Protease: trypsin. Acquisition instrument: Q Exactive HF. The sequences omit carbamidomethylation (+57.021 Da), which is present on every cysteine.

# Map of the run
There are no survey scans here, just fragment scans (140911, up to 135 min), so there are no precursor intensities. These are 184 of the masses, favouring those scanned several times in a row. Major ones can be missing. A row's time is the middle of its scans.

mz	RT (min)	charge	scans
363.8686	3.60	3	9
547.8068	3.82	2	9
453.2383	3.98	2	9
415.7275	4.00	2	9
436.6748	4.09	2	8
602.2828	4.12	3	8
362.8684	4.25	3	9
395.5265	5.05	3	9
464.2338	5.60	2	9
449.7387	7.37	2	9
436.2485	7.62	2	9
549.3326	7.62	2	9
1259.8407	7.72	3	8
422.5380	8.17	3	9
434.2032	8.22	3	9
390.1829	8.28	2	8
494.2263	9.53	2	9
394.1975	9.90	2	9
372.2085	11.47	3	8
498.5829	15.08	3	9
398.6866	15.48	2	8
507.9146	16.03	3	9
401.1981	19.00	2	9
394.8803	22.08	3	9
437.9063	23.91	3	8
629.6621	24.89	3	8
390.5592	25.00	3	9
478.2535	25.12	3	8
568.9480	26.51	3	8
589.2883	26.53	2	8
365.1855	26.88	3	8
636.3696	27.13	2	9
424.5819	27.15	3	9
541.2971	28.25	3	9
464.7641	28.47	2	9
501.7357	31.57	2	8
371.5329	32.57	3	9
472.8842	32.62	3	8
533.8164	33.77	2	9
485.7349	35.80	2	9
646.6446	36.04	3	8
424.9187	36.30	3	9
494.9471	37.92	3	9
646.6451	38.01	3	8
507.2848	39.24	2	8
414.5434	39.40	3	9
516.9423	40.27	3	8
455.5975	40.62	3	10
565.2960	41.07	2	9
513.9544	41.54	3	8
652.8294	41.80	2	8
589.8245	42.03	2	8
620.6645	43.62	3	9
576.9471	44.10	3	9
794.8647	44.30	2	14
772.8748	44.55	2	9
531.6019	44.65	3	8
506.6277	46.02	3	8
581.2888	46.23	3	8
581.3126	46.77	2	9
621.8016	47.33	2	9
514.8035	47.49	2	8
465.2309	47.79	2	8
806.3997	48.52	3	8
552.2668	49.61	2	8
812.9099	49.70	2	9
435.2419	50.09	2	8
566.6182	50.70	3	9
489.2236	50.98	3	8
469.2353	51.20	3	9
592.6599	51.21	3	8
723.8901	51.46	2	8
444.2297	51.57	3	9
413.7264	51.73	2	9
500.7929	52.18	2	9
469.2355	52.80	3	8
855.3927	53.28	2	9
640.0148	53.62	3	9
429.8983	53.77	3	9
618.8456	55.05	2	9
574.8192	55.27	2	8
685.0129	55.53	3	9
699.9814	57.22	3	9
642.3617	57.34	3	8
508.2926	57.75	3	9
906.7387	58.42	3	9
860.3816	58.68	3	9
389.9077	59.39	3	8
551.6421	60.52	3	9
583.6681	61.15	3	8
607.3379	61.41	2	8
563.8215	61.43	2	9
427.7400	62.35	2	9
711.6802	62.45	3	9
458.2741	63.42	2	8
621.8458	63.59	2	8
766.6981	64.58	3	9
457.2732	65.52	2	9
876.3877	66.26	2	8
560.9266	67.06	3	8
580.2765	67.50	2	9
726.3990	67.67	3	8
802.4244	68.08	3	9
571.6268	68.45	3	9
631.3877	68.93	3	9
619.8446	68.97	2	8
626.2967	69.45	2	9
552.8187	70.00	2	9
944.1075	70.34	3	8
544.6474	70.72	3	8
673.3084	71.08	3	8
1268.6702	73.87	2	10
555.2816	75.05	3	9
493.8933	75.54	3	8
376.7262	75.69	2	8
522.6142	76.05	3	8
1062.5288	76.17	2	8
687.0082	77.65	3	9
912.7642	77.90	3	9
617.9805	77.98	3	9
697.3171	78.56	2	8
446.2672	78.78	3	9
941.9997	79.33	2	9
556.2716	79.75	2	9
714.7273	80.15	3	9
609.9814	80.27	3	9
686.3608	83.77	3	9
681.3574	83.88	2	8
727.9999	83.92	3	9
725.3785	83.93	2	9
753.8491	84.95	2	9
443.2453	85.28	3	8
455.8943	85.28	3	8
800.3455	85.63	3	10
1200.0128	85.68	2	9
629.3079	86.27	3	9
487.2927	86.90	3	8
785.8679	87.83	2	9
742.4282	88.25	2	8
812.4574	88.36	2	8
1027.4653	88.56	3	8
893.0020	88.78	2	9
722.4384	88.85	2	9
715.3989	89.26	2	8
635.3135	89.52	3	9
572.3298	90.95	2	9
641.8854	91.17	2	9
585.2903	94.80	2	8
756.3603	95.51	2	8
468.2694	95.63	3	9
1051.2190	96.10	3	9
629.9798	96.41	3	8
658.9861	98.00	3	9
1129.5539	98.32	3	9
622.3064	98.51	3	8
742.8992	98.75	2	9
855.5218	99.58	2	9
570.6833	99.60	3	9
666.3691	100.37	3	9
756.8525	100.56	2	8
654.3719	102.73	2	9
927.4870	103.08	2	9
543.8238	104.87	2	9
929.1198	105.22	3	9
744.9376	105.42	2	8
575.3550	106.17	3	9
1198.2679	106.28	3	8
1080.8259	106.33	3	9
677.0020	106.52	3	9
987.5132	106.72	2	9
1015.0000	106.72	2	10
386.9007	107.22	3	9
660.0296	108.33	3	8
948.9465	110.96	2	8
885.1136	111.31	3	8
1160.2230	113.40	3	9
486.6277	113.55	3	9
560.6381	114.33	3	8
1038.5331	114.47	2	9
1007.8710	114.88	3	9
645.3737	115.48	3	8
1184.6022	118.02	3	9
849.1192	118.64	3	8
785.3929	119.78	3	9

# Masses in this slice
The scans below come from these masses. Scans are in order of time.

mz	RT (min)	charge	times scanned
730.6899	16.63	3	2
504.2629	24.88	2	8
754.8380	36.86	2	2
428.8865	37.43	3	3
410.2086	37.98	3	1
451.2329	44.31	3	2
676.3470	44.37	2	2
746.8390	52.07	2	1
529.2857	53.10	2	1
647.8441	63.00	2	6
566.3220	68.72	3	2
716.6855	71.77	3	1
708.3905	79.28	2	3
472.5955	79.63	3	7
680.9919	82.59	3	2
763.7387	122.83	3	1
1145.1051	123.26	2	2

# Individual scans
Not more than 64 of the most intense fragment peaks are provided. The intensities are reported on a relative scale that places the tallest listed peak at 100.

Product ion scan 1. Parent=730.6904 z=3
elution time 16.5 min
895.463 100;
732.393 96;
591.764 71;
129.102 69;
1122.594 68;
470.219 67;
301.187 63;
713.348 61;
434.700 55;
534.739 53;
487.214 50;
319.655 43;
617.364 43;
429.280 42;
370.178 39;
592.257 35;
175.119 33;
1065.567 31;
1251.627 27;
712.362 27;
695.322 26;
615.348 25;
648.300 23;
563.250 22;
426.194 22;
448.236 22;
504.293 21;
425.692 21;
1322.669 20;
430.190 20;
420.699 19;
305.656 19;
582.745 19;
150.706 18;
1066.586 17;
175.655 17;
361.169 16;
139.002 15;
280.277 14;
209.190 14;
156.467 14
Matched peaks: nothing assigned
Possible sequences: not identified

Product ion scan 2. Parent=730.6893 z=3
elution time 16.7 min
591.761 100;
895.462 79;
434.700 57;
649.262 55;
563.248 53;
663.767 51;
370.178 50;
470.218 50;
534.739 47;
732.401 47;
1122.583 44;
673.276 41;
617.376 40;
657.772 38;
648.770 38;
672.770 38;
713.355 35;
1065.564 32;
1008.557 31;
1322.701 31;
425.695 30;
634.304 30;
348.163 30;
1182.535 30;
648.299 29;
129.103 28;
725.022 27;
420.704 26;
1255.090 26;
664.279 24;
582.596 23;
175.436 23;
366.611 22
Matched peaks: nothing assigned
Possible sequences: unknown

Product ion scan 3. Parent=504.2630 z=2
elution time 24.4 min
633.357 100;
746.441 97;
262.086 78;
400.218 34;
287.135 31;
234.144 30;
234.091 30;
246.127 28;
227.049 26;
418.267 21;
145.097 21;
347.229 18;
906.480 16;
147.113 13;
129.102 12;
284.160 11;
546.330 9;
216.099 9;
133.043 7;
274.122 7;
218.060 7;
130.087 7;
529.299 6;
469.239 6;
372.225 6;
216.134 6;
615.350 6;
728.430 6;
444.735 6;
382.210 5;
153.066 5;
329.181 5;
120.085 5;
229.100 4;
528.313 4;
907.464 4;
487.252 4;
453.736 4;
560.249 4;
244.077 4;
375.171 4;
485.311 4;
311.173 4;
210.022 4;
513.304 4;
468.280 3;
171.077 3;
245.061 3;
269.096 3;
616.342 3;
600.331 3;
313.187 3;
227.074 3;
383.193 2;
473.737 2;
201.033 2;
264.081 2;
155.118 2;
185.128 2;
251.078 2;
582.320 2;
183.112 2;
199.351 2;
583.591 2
Matched peaks: 147.113 (y1+ +K); 234.144 (y2+ +S); 347.229 (y3+ +L); 418.267 (y4+ +A); 546.330 (y5+ +Q); 633.357 (y6+ +S); 746.441 (y7+ +I); 906.480 (y8+ +C); 453.736 (y8++); 262.086 (b2+ +TC); 375.171 (b3+ +I); 129.102 (y1-H2O+); 130.087 (y1-NH3+); 216.134 (y2-H2O+); 528.313 (y5-H2O+); 529.299 (y5-NH3+); 615.350 (y6-H2O+); 728.430 (y7-H2O+); 444.735 (y8-H2O++); 244.077 (b2-H2O+); 234.091 (a2+); 185.128 (int AL); 216.099 (int SQ); 246.127 (int CI-CO); 274.122 (int CI); 287.135 (int SQA); 311.173 (int ISQ-H2O); 313.187 (int QAL); 329.181 (int ISQ); 400.218 (int ISQA); 133.043 (imm(C(cam)))
Possible sequences:
1. TCISQALSK: firm, 99%

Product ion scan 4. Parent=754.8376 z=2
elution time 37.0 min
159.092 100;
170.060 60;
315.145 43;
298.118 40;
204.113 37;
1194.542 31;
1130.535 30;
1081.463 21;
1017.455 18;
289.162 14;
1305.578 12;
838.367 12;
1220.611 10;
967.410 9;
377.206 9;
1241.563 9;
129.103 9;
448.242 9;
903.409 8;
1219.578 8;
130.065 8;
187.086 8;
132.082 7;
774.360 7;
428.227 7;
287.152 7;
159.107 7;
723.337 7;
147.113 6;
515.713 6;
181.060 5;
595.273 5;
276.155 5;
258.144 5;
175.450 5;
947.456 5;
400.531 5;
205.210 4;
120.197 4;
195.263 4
Matched peaks: 147.113 (y1+ +K); 276.155 (y2+ +E); 377.206 (y3+ +T); 448.242 (y4+ +A); 595.273 (y5+ +M(+15.99)); 723.337 (y6+ +Q); 838.367 (y7+ +D); 967.410 (y8+ +E); 1081.463 (y9+ +N); 1194.542 (y10+ +L); 315.145 (b2+ +WQ); 428.227 (b3+ +L); 129.103 (y1-H2O+); 258.144 (y2-H2O+); 903.409 (y8-CH4SO+); 1017.455 (y9-CH4SO+); 1130.535 (y10-CH4SO+); 1305.578 (y11-NH3+); 298.118 (b2-NH3+); 287.152 (a2+); 159.092 (imm(W))
Possible sequences:
1. WQLNEDQM(+15.99)ATEK: firm, 99%

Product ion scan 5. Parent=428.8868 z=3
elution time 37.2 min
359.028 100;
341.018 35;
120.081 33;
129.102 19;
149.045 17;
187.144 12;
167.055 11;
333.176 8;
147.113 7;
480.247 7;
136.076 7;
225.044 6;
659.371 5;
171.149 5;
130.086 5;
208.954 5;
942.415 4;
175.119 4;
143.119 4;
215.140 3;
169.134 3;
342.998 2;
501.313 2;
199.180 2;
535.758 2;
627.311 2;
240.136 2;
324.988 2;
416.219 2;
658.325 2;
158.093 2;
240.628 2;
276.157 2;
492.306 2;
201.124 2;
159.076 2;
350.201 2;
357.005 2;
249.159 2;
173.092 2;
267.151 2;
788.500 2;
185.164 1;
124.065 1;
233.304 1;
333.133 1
Matched peaks: 147.113 (y1+ +K); 276.157 (y2+ +E); 333.176 (y3+ +G); 480.247 (y4+ +F); 240.628 (y4++); 627.311 (y5+ +F); 942.415 (y8+ +EGE); 535.758 (y9++ +K); 215.140 (b2+ +TL); 129.102 (y1-H2O+); 130.086 (y1-NH3+); 187.144 (a2+); 120.081 (imm(F))
Possible sequences:
1. TLKEGEFFGEK: firm, 99%

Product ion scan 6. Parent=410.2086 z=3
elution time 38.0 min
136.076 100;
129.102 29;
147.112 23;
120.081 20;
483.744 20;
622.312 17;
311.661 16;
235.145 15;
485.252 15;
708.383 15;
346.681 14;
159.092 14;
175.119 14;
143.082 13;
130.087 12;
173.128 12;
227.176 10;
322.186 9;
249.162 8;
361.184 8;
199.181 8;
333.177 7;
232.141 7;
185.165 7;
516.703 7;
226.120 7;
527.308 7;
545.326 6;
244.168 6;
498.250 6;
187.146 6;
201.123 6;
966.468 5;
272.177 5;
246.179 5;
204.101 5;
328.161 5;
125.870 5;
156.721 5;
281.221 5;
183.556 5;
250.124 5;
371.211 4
Matched peaks: 175.119 (y1+ +R); 322.186 (y2+ +F); 485.252 (y3+ +Y); 622.312 (y4+ +H); 311.661 (y4++); 483.744 (y8++); 235.145 (a2+); 173.128 (int SI-CO); 201.123 (int SI); 120.081 (imm(F)); 136.076 (imm(Y))
Possible sequences:
1. YVSGSIHYFR: firm, 99%

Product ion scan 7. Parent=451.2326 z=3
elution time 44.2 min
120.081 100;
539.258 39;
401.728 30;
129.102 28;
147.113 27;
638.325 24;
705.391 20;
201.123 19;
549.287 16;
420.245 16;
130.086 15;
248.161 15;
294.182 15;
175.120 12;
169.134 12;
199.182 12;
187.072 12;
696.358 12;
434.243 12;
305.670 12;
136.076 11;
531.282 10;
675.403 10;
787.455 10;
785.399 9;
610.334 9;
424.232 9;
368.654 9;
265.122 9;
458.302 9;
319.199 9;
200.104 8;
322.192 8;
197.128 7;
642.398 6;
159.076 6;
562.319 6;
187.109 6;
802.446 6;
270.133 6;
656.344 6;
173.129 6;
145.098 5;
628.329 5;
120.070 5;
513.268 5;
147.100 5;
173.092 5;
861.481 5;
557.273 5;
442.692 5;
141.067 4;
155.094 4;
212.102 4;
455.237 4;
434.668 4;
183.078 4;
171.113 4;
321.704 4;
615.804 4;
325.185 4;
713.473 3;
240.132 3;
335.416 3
Matched peaks: 147.113 (y1+ +K); 248.161 (y2+ +T); 319.199 (y3+ +A); 420.245 (y4+ +T); 549.287 (y5+ +E); 696.358 (y6+ +F); 187.072 (b2+ +EG); 557.273 (b5+ +VRD); 656.344 (b6+ +V); 129.102 (y1-H2O+); 130.086 (y1-NH3+); 531.282 (y5-H2O+); 424.232 (b4-H2O+); 539.258 (b5-H2O+); 270.133 (b5-H2O++); 638.325 (b6-H2O+); 785.399 (b7-H2O+); 159.076 (a2+); 145.098 (int TA-CO); 173.092 (int TA); 120.081 (imm(F))
Possible sequences:
1. EGVRDVFETATK: firm, 99%

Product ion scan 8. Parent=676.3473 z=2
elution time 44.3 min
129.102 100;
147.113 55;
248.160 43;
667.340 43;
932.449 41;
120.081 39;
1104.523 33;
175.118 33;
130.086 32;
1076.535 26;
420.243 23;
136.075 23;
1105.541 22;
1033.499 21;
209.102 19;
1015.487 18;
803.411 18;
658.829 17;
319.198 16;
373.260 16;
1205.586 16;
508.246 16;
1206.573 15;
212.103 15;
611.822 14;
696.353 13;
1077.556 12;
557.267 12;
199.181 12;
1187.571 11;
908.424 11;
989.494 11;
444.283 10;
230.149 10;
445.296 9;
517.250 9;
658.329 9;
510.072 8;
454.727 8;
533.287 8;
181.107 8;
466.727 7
The same neutral mass as scan 7, in a different charge state and at about the same time. Recurring here: that scan's b5+, y1+, y2+, y3+, y4+ and y6+.
Matched peaks: 147.113 (y1+ +K); 248.160 (y2+ +T); 319.198 (y3+ +A); 420.243 (y4+ +T); 696.353 (y6+ +FE); 611.822 (y11++); 557.267 (b5+); 803.411 (b7+ +VF); 932.449 (b8+ +E); 466.727 (b8++); 1033.499 (b9+ +T); 517.250 (b9++); 1104.523 (b10+ +A); 1205.586 (b11+ +T); 129.102 (y1-H2O+); 130.086 (y1-NH3+); 230.149 (y2-H2O+); 1015.487 (b9-H2O+); 508.246 (b9-H2O++); 1187.571 (b11-H2O+); 1076.535 (a10+); 667.340 (precursor-H2O++); 120.081 (imm(F))
Possible sequences:
1. EGVRDVFETATK: firm, 99%

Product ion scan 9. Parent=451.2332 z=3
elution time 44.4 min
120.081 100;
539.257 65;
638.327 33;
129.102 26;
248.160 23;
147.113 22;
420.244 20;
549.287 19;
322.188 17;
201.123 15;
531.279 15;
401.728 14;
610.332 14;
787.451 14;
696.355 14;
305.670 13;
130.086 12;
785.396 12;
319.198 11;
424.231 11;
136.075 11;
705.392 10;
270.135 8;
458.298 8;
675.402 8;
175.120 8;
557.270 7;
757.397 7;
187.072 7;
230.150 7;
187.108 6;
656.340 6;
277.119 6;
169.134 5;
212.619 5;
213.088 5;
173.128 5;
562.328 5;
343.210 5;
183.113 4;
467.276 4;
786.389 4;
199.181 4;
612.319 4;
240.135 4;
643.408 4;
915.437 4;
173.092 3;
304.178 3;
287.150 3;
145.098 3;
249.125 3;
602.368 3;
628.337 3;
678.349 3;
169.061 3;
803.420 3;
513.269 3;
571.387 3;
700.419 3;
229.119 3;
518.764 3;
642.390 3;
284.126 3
The same precursor as scan 7 and at about the same time. Shared peaks include scan 7's b5+, b6+, y1+, y2+, y3+, y4+, y5+ and y6+.
Matched peaks: 147.113 (y1+ +K); 248.160 (y2+ +T); 319.198 (y3+ +A); 420.244 (y4+ +T); 549.287 (y5+ +E); 696.355 (y6+ +F); 187.072 (b2+ +EG); 557.270 (b5+ +VRD); 656.340 (b6+ +V); 129.102 (y1-H2O+); 130.086 (y1-NH3+); 230.150 (y2-H2O+); 531.279 (y5-H2O+); 678.349 (y6-H2O+); 169.061 (b2-H2O+); 424.231 (b4-H2O+); 212.619 (b4-H2O++); 539.257 (b5-H2O+); 270.135 (b5-H2O++); 638.327 (b6-H2O+); 785.396 (b7-H2O+); 786.389 (b7-NH3+); 628.337 (a6+); 145.098 (int TA-CO); 173.092 (int TA); 249.125 (int FE-CO); 277.119 (int FE); 120.081 (imm(F))
Possible sequences:
1. EGVRDVFETATK: firm, 99%

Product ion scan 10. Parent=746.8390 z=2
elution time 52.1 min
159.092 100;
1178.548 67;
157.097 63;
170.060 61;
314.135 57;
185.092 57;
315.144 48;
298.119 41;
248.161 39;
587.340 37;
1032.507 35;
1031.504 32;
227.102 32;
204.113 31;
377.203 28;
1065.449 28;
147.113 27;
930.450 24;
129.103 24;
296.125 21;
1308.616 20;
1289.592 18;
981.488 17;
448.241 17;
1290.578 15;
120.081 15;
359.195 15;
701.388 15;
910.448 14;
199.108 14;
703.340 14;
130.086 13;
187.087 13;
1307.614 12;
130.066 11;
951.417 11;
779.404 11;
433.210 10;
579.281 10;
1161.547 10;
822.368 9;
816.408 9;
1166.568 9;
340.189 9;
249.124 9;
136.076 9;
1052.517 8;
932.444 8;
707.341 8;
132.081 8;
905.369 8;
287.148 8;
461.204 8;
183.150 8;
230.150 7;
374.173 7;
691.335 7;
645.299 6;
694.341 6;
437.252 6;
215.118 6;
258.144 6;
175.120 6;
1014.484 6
Against scan 4, the neutral mass is about 16.00 Da lighter. Shared peaks include that scan's b2+, y1+, y3+ and y4+. Shifted by that mass: scan 4's y5+ to 579.281, y6+ to 707.341, y7+ to 822.368, y8+ to 951.417, y9+ to 1065.449.
Matched peaks: 147.113 (y1+ +K); 377.203 (y3+ +TE); 448.241 (y4+ +A); 579.281 (y5+ +M); 707.341 (y6+ +Q); 822.368 (y7+ +D); 951.417 (y8+ +E); 1065.449 (y9+ +N); 1178.548 (y10+ +L); 315.144 (b2+ +WQ); 129.103 (y1-H2O+); 130.086 (y1-NH3+); 258.144 (y2-H2O+); 359.195 (y3-H2O+); 298.119 (b2-NH3+); 287.148 (a2+); 159.092 (imm(W))
Possible sequences:
1. WQLNEDQMATEK: firm, 98%

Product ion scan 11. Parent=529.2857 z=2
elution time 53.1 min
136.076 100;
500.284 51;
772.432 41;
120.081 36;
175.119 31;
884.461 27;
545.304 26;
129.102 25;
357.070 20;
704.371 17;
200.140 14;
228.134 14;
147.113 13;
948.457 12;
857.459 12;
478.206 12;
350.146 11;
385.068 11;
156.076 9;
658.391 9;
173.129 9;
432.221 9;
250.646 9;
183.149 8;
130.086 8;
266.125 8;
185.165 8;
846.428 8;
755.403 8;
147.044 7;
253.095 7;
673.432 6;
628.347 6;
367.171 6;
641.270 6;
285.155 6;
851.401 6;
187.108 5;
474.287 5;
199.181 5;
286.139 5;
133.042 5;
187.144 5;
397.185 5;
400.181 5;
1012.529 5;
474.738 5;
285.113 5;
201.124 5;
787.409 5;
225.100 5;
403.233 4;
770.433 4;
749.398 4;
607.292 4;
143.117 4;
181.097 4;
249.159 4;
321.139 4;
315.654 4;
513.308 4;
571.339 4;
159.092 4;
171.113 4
Matched peaks: 175.119 (y1+ +R); 432.221 (y3+ +QE); 545.304 (y4+ +I); 658.391 (y5+ +I); 772.432 (y6+ +N); 286.139 (b3+ +DGI); 400.181 (b4+ +N); 755.403 (y6-NH3+)
Possible sequences:
1. DGINIIQER: good, 85%
Probably co-isolated: YPDHQPM(+15.99)GFPLDR (3+, m/z 530.24): 403.233 (y3+); 500.284 (y4+); 641.270 (b5+); 704.371 (y6+); 948.457 (y8+)

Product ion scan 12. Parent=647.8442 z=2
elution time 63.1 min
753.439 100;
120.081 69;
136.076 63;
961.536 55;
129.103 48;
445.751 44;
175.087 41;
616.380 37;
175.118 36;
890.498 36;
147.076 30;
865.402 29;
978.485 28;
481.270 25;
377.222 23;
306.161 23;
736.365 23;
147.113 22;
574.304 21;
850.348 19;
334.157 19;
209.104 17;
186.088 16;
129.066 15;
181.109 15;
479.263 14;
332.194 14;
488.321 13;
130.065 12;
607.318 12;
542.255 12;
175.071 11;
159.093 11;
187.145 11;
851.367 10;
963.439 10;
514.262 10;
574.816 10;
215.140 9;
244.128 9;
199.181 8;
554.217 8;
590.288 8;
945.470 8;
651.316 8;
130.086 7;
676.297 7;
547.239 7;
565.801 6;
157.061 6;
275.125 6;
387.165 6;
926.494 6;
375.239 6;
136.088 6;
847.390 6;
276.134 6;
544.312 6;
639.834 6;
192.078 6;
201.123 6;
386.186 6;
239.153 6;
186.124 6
Matched peaks: 175.118 (y1+ +R); 375.239 (y3+ +TV); 488.321 (y4+ +L); 616.380 (y5+ +Q); 753.439 (y6+ +H); 377.222 (y6++); 890.498 (y7+ +H); 445.751 (y7++); 961.536 (y8+ +A); 481.270 (y8++); 574.304 (y9++ +W); 334.157 (b2+ +FW); 542.255 (b4+ +AH); 565.801 (y9-NH3++); 306.161 (a2+); 181.109 (int AH-CO); 187.145 (int LT-CO); 201.123 (int TV); 209.104 (int AH); 215.140 (int LT); 275.125 (int HH); 120.081 (imm(F)); 159.093 (imm(W))
Possible sequences:
1. FWAHHQLTVR: firm, 99%

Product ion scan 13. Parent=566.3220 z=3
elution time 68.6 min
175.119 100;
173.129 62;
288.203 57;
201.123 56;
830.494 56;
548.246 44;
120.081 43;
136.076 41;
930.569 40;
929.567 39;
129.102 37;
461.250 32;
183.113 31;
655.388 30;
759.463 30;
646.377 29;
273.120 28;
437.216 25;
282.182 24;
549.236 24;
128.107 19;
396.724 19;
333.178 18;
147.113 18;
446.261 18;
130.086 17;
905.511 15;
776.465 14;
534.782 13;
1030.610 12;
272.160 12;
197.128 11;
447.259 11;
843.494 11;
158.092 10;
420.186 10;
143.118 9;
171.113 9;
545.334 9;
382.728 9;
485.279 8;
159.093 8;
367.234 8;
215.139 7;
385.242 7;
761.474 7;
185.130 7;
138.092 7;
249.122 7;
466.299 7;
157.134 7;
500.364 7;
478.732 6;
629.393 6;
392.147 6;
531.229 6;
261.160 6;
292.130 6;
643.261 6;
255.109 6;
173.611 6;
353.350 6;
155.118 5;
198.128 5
Matched peaks: nothing assigned
Possible sequences: unknown

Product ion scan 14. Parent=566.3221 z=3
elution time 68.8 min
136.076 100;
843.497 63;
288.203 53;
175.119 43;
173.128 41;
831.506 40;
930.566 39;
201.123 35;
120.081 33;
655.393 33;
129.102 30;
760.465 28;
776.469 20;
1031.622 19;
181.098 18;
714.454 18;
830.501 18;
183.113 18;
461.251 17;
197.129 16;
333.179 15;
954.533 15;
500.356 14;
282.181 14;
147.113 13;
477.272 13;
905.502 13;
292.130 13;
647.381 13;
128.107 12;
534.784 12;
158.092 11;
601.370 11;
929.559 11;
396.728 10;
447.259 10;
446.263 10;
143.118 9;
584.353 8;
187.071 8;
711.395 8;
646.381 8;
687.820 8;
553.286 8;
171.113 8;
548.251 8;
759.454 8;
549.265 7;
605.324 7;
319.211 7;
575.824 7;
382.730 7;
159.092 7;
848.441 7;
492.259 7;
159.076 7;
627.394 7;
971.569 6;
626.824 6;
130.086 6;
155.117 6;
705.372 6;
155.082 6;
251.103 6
Matched peaks: 175.119 (y1+ +R); 776.469 (y6+); 905.502 (y7+ +E); 158.092 (b3++ +GRT); 584.353 (b6+ +GLV); 655.393 (b7+ +A); 396.728 (b8++ +H); 461.251 (b9++ +E); 534.784 (b10++ +F); 759.454 (y6-NH3+); 627.394 (a7+); 120.081 (imm(F))
Possible sequences:
1. GRTGLVAHEFILD(+14.02)VR: tentative, 50%
2. GRTGLVAHEFILDVR(+14.02): speculative, 20%

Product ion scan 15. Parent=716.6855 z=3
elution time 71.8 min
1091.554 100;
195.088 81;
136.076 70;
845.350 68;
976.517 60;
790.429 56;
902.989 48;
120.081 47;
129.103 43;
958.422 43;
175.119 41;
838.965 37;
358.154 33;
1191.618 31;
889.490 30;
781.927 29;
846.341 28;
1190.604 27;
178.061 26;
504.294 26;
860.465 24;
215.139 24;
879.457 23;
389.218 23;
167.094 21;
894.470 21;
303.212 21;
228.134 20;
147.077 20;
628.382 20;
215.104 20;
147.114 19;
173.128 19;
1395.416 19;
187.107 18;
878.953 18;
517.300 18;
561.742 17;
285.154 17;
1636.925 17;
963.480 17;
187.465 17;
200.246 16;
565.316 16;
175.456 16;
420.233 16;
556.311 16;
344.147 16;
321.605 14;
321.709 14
Matched peaks: 147.114 (y1+ +K); 303.212 (y2+ +R); 790.429 (y6+); 889.490 (y7+ +V); 976.517 (y8+ +S); 1091.554 (y9+ +D); 1190.604 (y10+ +V); 195.088 (b2+ +GH); 358.154 (b3+ +Y); 845.350 (b8+); 958.422 (b9+ +L); 129.103 (y1-H2O+); 167.094 (a2+); 187.107 (int SV); 215.104 (int VD); 136.076 (imm(Y))
Possible sequences:
1. GHYTEGAELVDSVLDCVRK: firm, 99%

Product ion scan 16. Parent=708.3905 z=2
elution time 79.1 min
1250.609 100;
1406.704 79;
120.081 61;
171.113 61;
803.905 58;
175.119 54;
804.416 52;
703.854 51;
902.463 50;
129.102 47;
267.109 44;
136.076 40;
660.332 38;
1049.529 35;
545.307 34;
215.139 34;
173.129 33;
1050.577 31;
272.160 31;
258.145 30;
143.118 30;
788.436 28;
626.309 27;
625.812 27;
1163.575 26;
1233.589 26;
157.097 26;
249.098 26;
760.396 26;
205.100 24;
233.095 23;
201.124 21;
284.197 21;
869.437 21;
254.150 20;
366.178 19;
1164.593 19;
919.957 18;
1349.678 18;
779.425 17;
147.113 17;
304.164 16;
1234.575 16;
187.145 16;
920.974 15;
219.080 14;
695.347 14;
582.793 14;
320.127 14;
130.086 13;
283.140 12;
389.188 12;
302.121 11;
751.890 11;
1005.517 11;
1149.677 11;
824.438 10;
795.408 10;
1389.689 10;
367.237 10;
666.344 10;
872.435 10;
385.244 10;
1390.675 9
Matched peaks: 147.113 (y1+ +K); 824.438 (y7+); 1149.677 (y10+ +VLL); 267.109 (b2+ +EH); 366.178 (b3+ +V); 129.102 (y1-H2O+); 130.086 (y1-NH3+); 249.098 (b2-H2O+); 120.081 (imm(F))
Possible sequences:
1. EHVLLCFTLGVK: good, 90%

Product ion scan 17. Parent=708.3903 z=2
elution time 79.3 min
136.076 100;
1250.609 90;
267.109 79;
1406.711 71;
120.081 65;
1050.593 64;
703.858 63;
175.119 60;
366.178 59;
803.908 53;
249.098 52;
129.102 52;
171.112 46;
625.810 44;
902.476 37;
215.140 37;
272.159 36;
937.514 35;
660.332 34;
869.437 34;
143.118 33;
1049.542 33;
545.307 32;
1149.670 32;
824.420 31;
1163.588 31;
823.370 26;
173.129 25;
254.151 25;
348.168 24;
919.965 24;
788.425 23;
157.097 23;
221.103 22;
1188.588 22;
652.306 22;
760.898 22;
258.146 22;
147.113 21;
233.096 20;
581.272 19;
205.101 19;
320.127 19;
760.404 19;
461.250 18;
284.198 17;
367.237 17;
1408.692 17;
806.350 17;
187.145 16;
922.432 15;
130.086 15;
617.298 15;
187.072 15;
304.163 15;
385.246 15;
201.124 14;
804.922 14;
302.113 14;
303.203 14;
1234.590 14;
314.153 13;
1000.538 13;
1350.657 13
The same precursor as scan 16 and at about the same time. The peaks in common include that scan's b2+, b3+, y1+ and y10+.
Matched peaks: 147.113 (y1+ +K); 303.203 (y3+ +GV); 937.514 (y8+); 1050.593 (y9+ +L); 1149.670 (y10+ +V); 267.109 (b2+ +EH); 366.178 (b3+ +V); 129.102 (y1-H2O+); 130.086 (y1-NH3+); 249.098 (b2-H2O+); 348.168 (b3-H2O+); 461.250 (b4-H2O+); 254.151 (int TLG-H2O); 272.159 (int TLG); 120.081 (imm(F))
Possible sequences:
1. EHVLLCFTLGVK: firm, 99%

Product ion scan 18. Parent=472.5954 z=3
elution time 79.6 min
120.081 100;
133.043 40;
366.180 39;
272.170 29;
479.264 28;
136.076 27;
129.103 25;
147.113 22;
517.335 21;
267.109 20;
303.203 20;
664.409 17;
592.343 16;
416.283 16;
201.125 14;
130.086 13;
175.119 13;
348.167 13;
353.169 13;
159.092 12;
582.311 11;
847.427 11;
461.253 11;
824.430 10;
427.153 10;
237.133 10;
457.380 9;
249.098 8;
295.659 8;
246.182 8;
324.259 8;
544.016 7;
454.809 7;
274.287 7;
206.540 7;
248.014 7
Same neutral mass as scan 17, at another charge and at about the same time. Shared peaks include that scan's b2+, b3+, y1+ and y3+.
Matched peaks: 147.113 (y1+ +K); 246.182 (y2+ +V); 303.203 (y3+ +G); 416.283 (y4+ +L); 517.335 (y5+ +T); 664.409 (y6+ +F); 824.430 (y7+ +C); 267.109 (b2+ +EH); 366.180 (b3+ +V); 479.264 (b4+ +L); 592.343 (b5+ +L); 129.103 (y1-H2O+); 130.086 (y1-NH3+); 249.098 (b2-H2O+); 348.167 (b3-H2O+); 461.253 (b4-H2O+); 237.133 (int HV); 120.081 (imm(F)); 133.043 (imm(C(cam)))
Possible sequences:
1. EHVLLCFTLGVK: firm, 99%

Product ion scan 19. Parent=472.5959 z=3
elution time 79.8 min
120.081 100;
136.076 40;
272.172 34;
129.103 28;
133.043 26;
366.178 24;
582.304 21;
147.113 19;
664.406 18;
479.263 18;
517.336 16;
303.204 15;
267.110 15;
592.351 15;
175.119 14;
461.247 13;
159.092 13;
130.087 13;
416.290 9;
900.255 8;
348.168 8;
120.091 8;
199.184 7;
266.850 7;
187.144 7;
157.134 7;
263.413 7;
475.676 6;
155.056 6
Same neutral mass as scan 17, in a different charge state. Shared peaks include that scan's b2+, b3+, y1+ and y3+.
Matched peaks: 147.113 (y1+ +K); 303.204 (y3+ +GV); 416.290 (y4+ +L); 517.336 (y5+ +T); 664.406 (y6+ +F); 267.110 (b2+ +EH); 366.178 (b3+ +V); 479.263 (b4+ +L); 592.351 (b5+ +L); 129.103 (y1-H2O+); 130.087 (y1-NH3+); 348.168 (b3-H2O+); 120.081 (imm(F)); 133.043 (imm(C(cam)))
Possible sequences:
1. EHVLLCFTLGVK: firm, 99%

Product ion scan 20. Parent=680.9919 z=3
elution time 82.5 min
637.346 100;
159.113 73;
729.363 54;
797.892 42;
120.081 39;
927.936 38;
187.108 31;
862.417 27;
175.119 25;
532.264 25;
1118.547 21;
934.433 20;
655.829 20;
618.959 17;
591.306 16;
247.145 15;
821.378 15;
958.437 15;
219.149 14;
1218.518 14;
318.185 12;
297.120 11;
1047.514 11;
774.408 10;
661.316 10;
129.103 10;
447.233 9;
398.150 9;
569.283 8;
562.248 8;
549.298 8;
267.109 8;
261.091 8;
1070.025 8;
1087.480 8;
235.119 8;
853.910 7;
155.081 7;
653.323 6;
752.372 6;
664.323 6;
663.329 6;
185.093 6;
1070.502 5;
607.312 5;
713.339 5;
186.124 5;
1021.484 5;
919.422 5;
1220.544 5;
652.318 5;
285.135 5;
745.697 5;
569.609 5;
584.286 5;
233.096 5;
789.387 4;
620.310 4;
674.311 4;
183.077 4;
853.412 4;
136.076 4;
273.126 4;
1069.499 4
Matched peaks: 175.119 (y1+ +R); 637.346 (y5+); 752.372 (y6+ +D); 591.306 (y10++); 655.829 (y11++ +E); 729.363 (y12++ +F); 797.892 (y13++ +H); 862.417 (y14++ +E); 927.936 (y15++ +M); 618.959 (y15+++); 187.108 (b2+ +SV); 532.264 (y9-NH3++); 789.387 (y13-NH3++); 853.412 (y14-H2O++); 919.422 (y15-NH3++); 159.113 (a2+); 233.096 (int ME-CO); 261.091 (int ME); 267.109 (int EH); 285.135 (int HF); 398.150 (int MEH); 120.081 (imm(F)); 853.910 (y14-H2O++ 13C)
Possible sequences:
1. SVMEHFETATRDPAFFR: firm, 99%

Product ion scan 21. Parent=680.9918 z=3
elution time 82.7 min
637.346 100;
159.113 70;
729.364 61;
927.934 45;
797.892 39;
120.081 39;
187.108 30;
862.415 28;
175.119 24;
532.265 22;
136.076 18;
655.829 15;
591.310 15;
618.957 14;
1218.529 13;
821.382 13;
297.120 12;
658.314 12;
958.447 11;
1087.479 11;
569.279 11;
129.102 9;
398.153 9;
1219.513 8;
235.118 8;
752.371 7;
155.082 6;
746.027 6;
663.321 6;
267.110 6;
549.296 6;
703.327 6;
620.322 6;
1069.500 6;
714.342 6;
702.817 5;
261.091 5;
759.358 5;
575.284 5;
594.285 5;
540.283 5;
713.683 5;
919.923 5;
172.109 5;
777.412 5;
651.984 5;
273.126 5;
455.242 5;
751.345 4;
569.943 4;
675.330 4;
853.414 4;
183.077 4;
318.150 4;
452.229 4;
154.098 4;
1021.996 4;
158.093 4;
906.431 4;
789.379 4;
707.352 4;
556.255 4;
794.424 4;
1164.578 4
The same precursor as scan 20 and at about the same time. Shared peaks include scan 20's y6+, y10++, y11++, y12++, y13++, y14++, y15++ and y15+++.
Matched peaks: 175.119 (y1+ +R); 637.346 (y5+); 752.371 (y6+ +D); 591.310 (y10++); 655.829 (y11++ +E); 729.364 (y12++ +F); 797.892 (y13++ +H); 862.415 (y14++ +E); 927.934 (y15++ +M); 618.957 (y15+++); 651.984 (y16+++ +V); 187.108 (b2+ +SV); 318.150 (b3+ +M); 702.817 (b12++); 751.345 (b13++ +P); 158.093 (y1-NH3+); 452.229 (y3-NH3+); 620.322 (y5-NH3+); 532.265 (y9-NH3++); 1164.578 (y10-NH3+); 789.379 (y13-NH3++); 853.414 (y14-H2O++); 159.113 (a2+); 261.091 (int ME); 267.110 (int EH); 398.153 (int MEH); 120.081 (imm(F))
Possible sequences:
1. SVMEHFETATRDPAFFR: firm, 99%

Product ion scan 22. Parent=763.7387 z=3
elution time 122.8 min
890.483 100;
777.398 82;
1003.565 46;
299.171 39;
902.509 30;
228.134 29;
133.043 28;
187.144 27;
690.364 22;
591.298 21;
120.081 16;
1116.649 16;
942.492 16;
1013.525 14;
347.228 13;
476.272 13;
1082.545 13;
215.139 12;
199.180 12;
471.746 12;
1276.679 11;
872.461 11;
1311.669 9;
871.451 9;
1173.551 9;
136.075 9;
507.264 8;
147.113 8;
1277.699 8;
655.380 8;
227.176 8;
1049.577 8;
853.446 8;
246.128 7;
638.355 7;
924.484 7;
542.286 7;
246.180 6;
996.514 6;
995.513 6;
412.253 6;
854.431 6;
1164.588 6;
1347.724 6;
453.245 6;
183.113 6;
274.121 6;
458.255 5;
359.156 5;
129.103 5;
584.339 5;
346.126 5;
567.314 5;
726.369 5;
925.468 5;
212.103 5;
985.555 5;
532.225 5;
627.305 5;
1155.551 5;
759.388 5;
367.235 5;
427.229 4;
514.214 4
Matched peaks: 147.113 (y1+ +K); 246.180 (y2+ +V); 347.228 (y3+ +T); 476.272 (y4+ +E); 591.298 (y5+ +D); 690.364 (y6+ +V); 777.398 (y7+ +S); 890.483 (y8+ +L); 1003.565 (y9+ +I); 1116.649 (y10+ +L); 1276.679 (y11+ +C); 1347.724 (y12+ +A); 228.134 (b2+ +LN); 299.171 (b3+ +A); 412.253 (b4+ +L); 584.339 (b6+ +TA); 655.380 (b7+ +A); 871.451 (b9+ +SE); 942.492 (b10+ +A); 1013.525 (b11+ +A); 1173.551 (b12+ +C); 129.103 (y1-H2O+); 759.388 (y7-H2O+); 985.555 (y9-H2O+); 567.314 (b6-NH3+); 638.355 (b7-NH3+); 854.431 (b9-NH3+); 924.484 (b10-H2O+); 925.468 (b10-NH3+); 995.513 (b11-H2O+); 1155.551 (b12-H2O+); 187.144 (int LT-CO); 199.180 (int LI-CO); 215.139 (int LT); 227.176 (int LI); 246.128 (int CL-CO); 274.121 (int CL); 346.126 (int DET); 359.156 (int AASE); 133.043 (imm(C(cam))); 996.514 (b11-H2O+ 13C)
Possible sequences:
1. LNALTAASEAACLILSVDETVK: firm, 99%

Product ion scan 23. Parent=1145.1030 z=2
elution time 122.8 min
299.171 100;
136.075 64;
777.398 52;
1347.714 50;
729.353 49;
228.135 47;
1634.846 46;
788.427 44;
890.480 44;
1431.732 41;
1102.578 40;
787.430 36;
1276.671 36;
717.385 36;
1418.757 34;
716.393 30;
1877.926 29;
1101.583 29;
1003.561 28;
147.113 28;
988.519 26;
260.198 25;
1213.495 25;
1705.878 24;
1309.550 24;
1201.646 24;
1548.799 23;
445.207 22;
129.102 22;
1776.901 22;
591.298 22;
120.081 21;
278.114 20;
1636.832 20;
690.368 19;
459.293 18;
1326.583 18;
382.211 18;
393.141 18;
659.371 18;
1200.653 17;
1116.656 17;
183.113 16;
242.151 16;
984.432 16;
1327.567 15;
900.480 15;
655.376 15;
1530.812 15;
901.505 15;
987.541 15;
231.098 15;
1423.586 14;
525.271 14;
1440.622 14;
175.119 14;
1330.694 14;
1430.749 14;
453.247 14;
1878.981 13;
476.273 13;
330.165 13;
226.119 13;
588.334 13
Same neutral mass as scan 22, at another charge and at about the same time. Shared peaks include scan 22's y5+, y6+, y7+, y8+, y9+, y10+, y11+ and y12+.
Matched peaks: 147.113 (y1+ +K); 476.273 (y4+ +ETV); 591.298 (y5+ +D); 690.368 (y6+ +V); 777.398 (y7+ +S); 890.480 (y8+ +L); 1003.561 (y9+ +I); 1116.656 (y10+ +L); 1276.671 (y11+ +C); 1347.714 (y12+ +A); 1418.757 (y13+ +A); 1634.846 (y15+ +SE); 1705.878 (y16+ +A); 1776.901 (y17+ +A); 1877.926 (y18+ +T); 228.135 (b2+ +LN); 299.171 (b3+ +A); 655.376 (b7+); 129.102 (y1-H2O+); 1330.694 (y12-NH3+); 330.165 (int ETV)
Possible sequences:
1. LNALTAASEAACLILSVDETVK: firm, 99%

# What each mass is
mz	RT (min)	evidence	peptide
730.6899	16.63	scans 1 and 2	unknown
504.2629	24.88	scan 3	TCISQALSK
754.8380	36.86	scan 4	WQLNEDQM(+15.99)ATEK
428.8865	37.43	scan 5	TLKEGEFFGEK
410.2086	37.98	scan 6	YVSGSIHYFR
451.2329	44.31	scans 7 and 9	EGVRDVFETATK
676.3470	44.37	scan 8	EGVRDVFETATK
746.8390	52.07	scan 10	WQLNEDQMATEK
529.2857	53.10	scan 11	DGINIIQER
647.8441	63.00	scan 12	FWAHHQLTVR
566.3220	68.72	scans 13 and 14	GRTGLVAHEFILD(+14.02)VR (only a guess)
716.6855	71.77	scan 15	GHYTEGAELVDSVLDCVRK
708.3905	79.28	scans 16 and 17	EHVLLCFTLGVK
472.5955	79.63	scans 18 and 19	EHVLLCFTLGVK
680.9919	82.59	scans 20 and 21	SVMEHFETATRDPAFFR
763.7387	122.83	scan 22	LNALTAASEAACLILSVDETVK
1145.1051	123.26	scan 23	LNALTAASEAACLILSVDETVK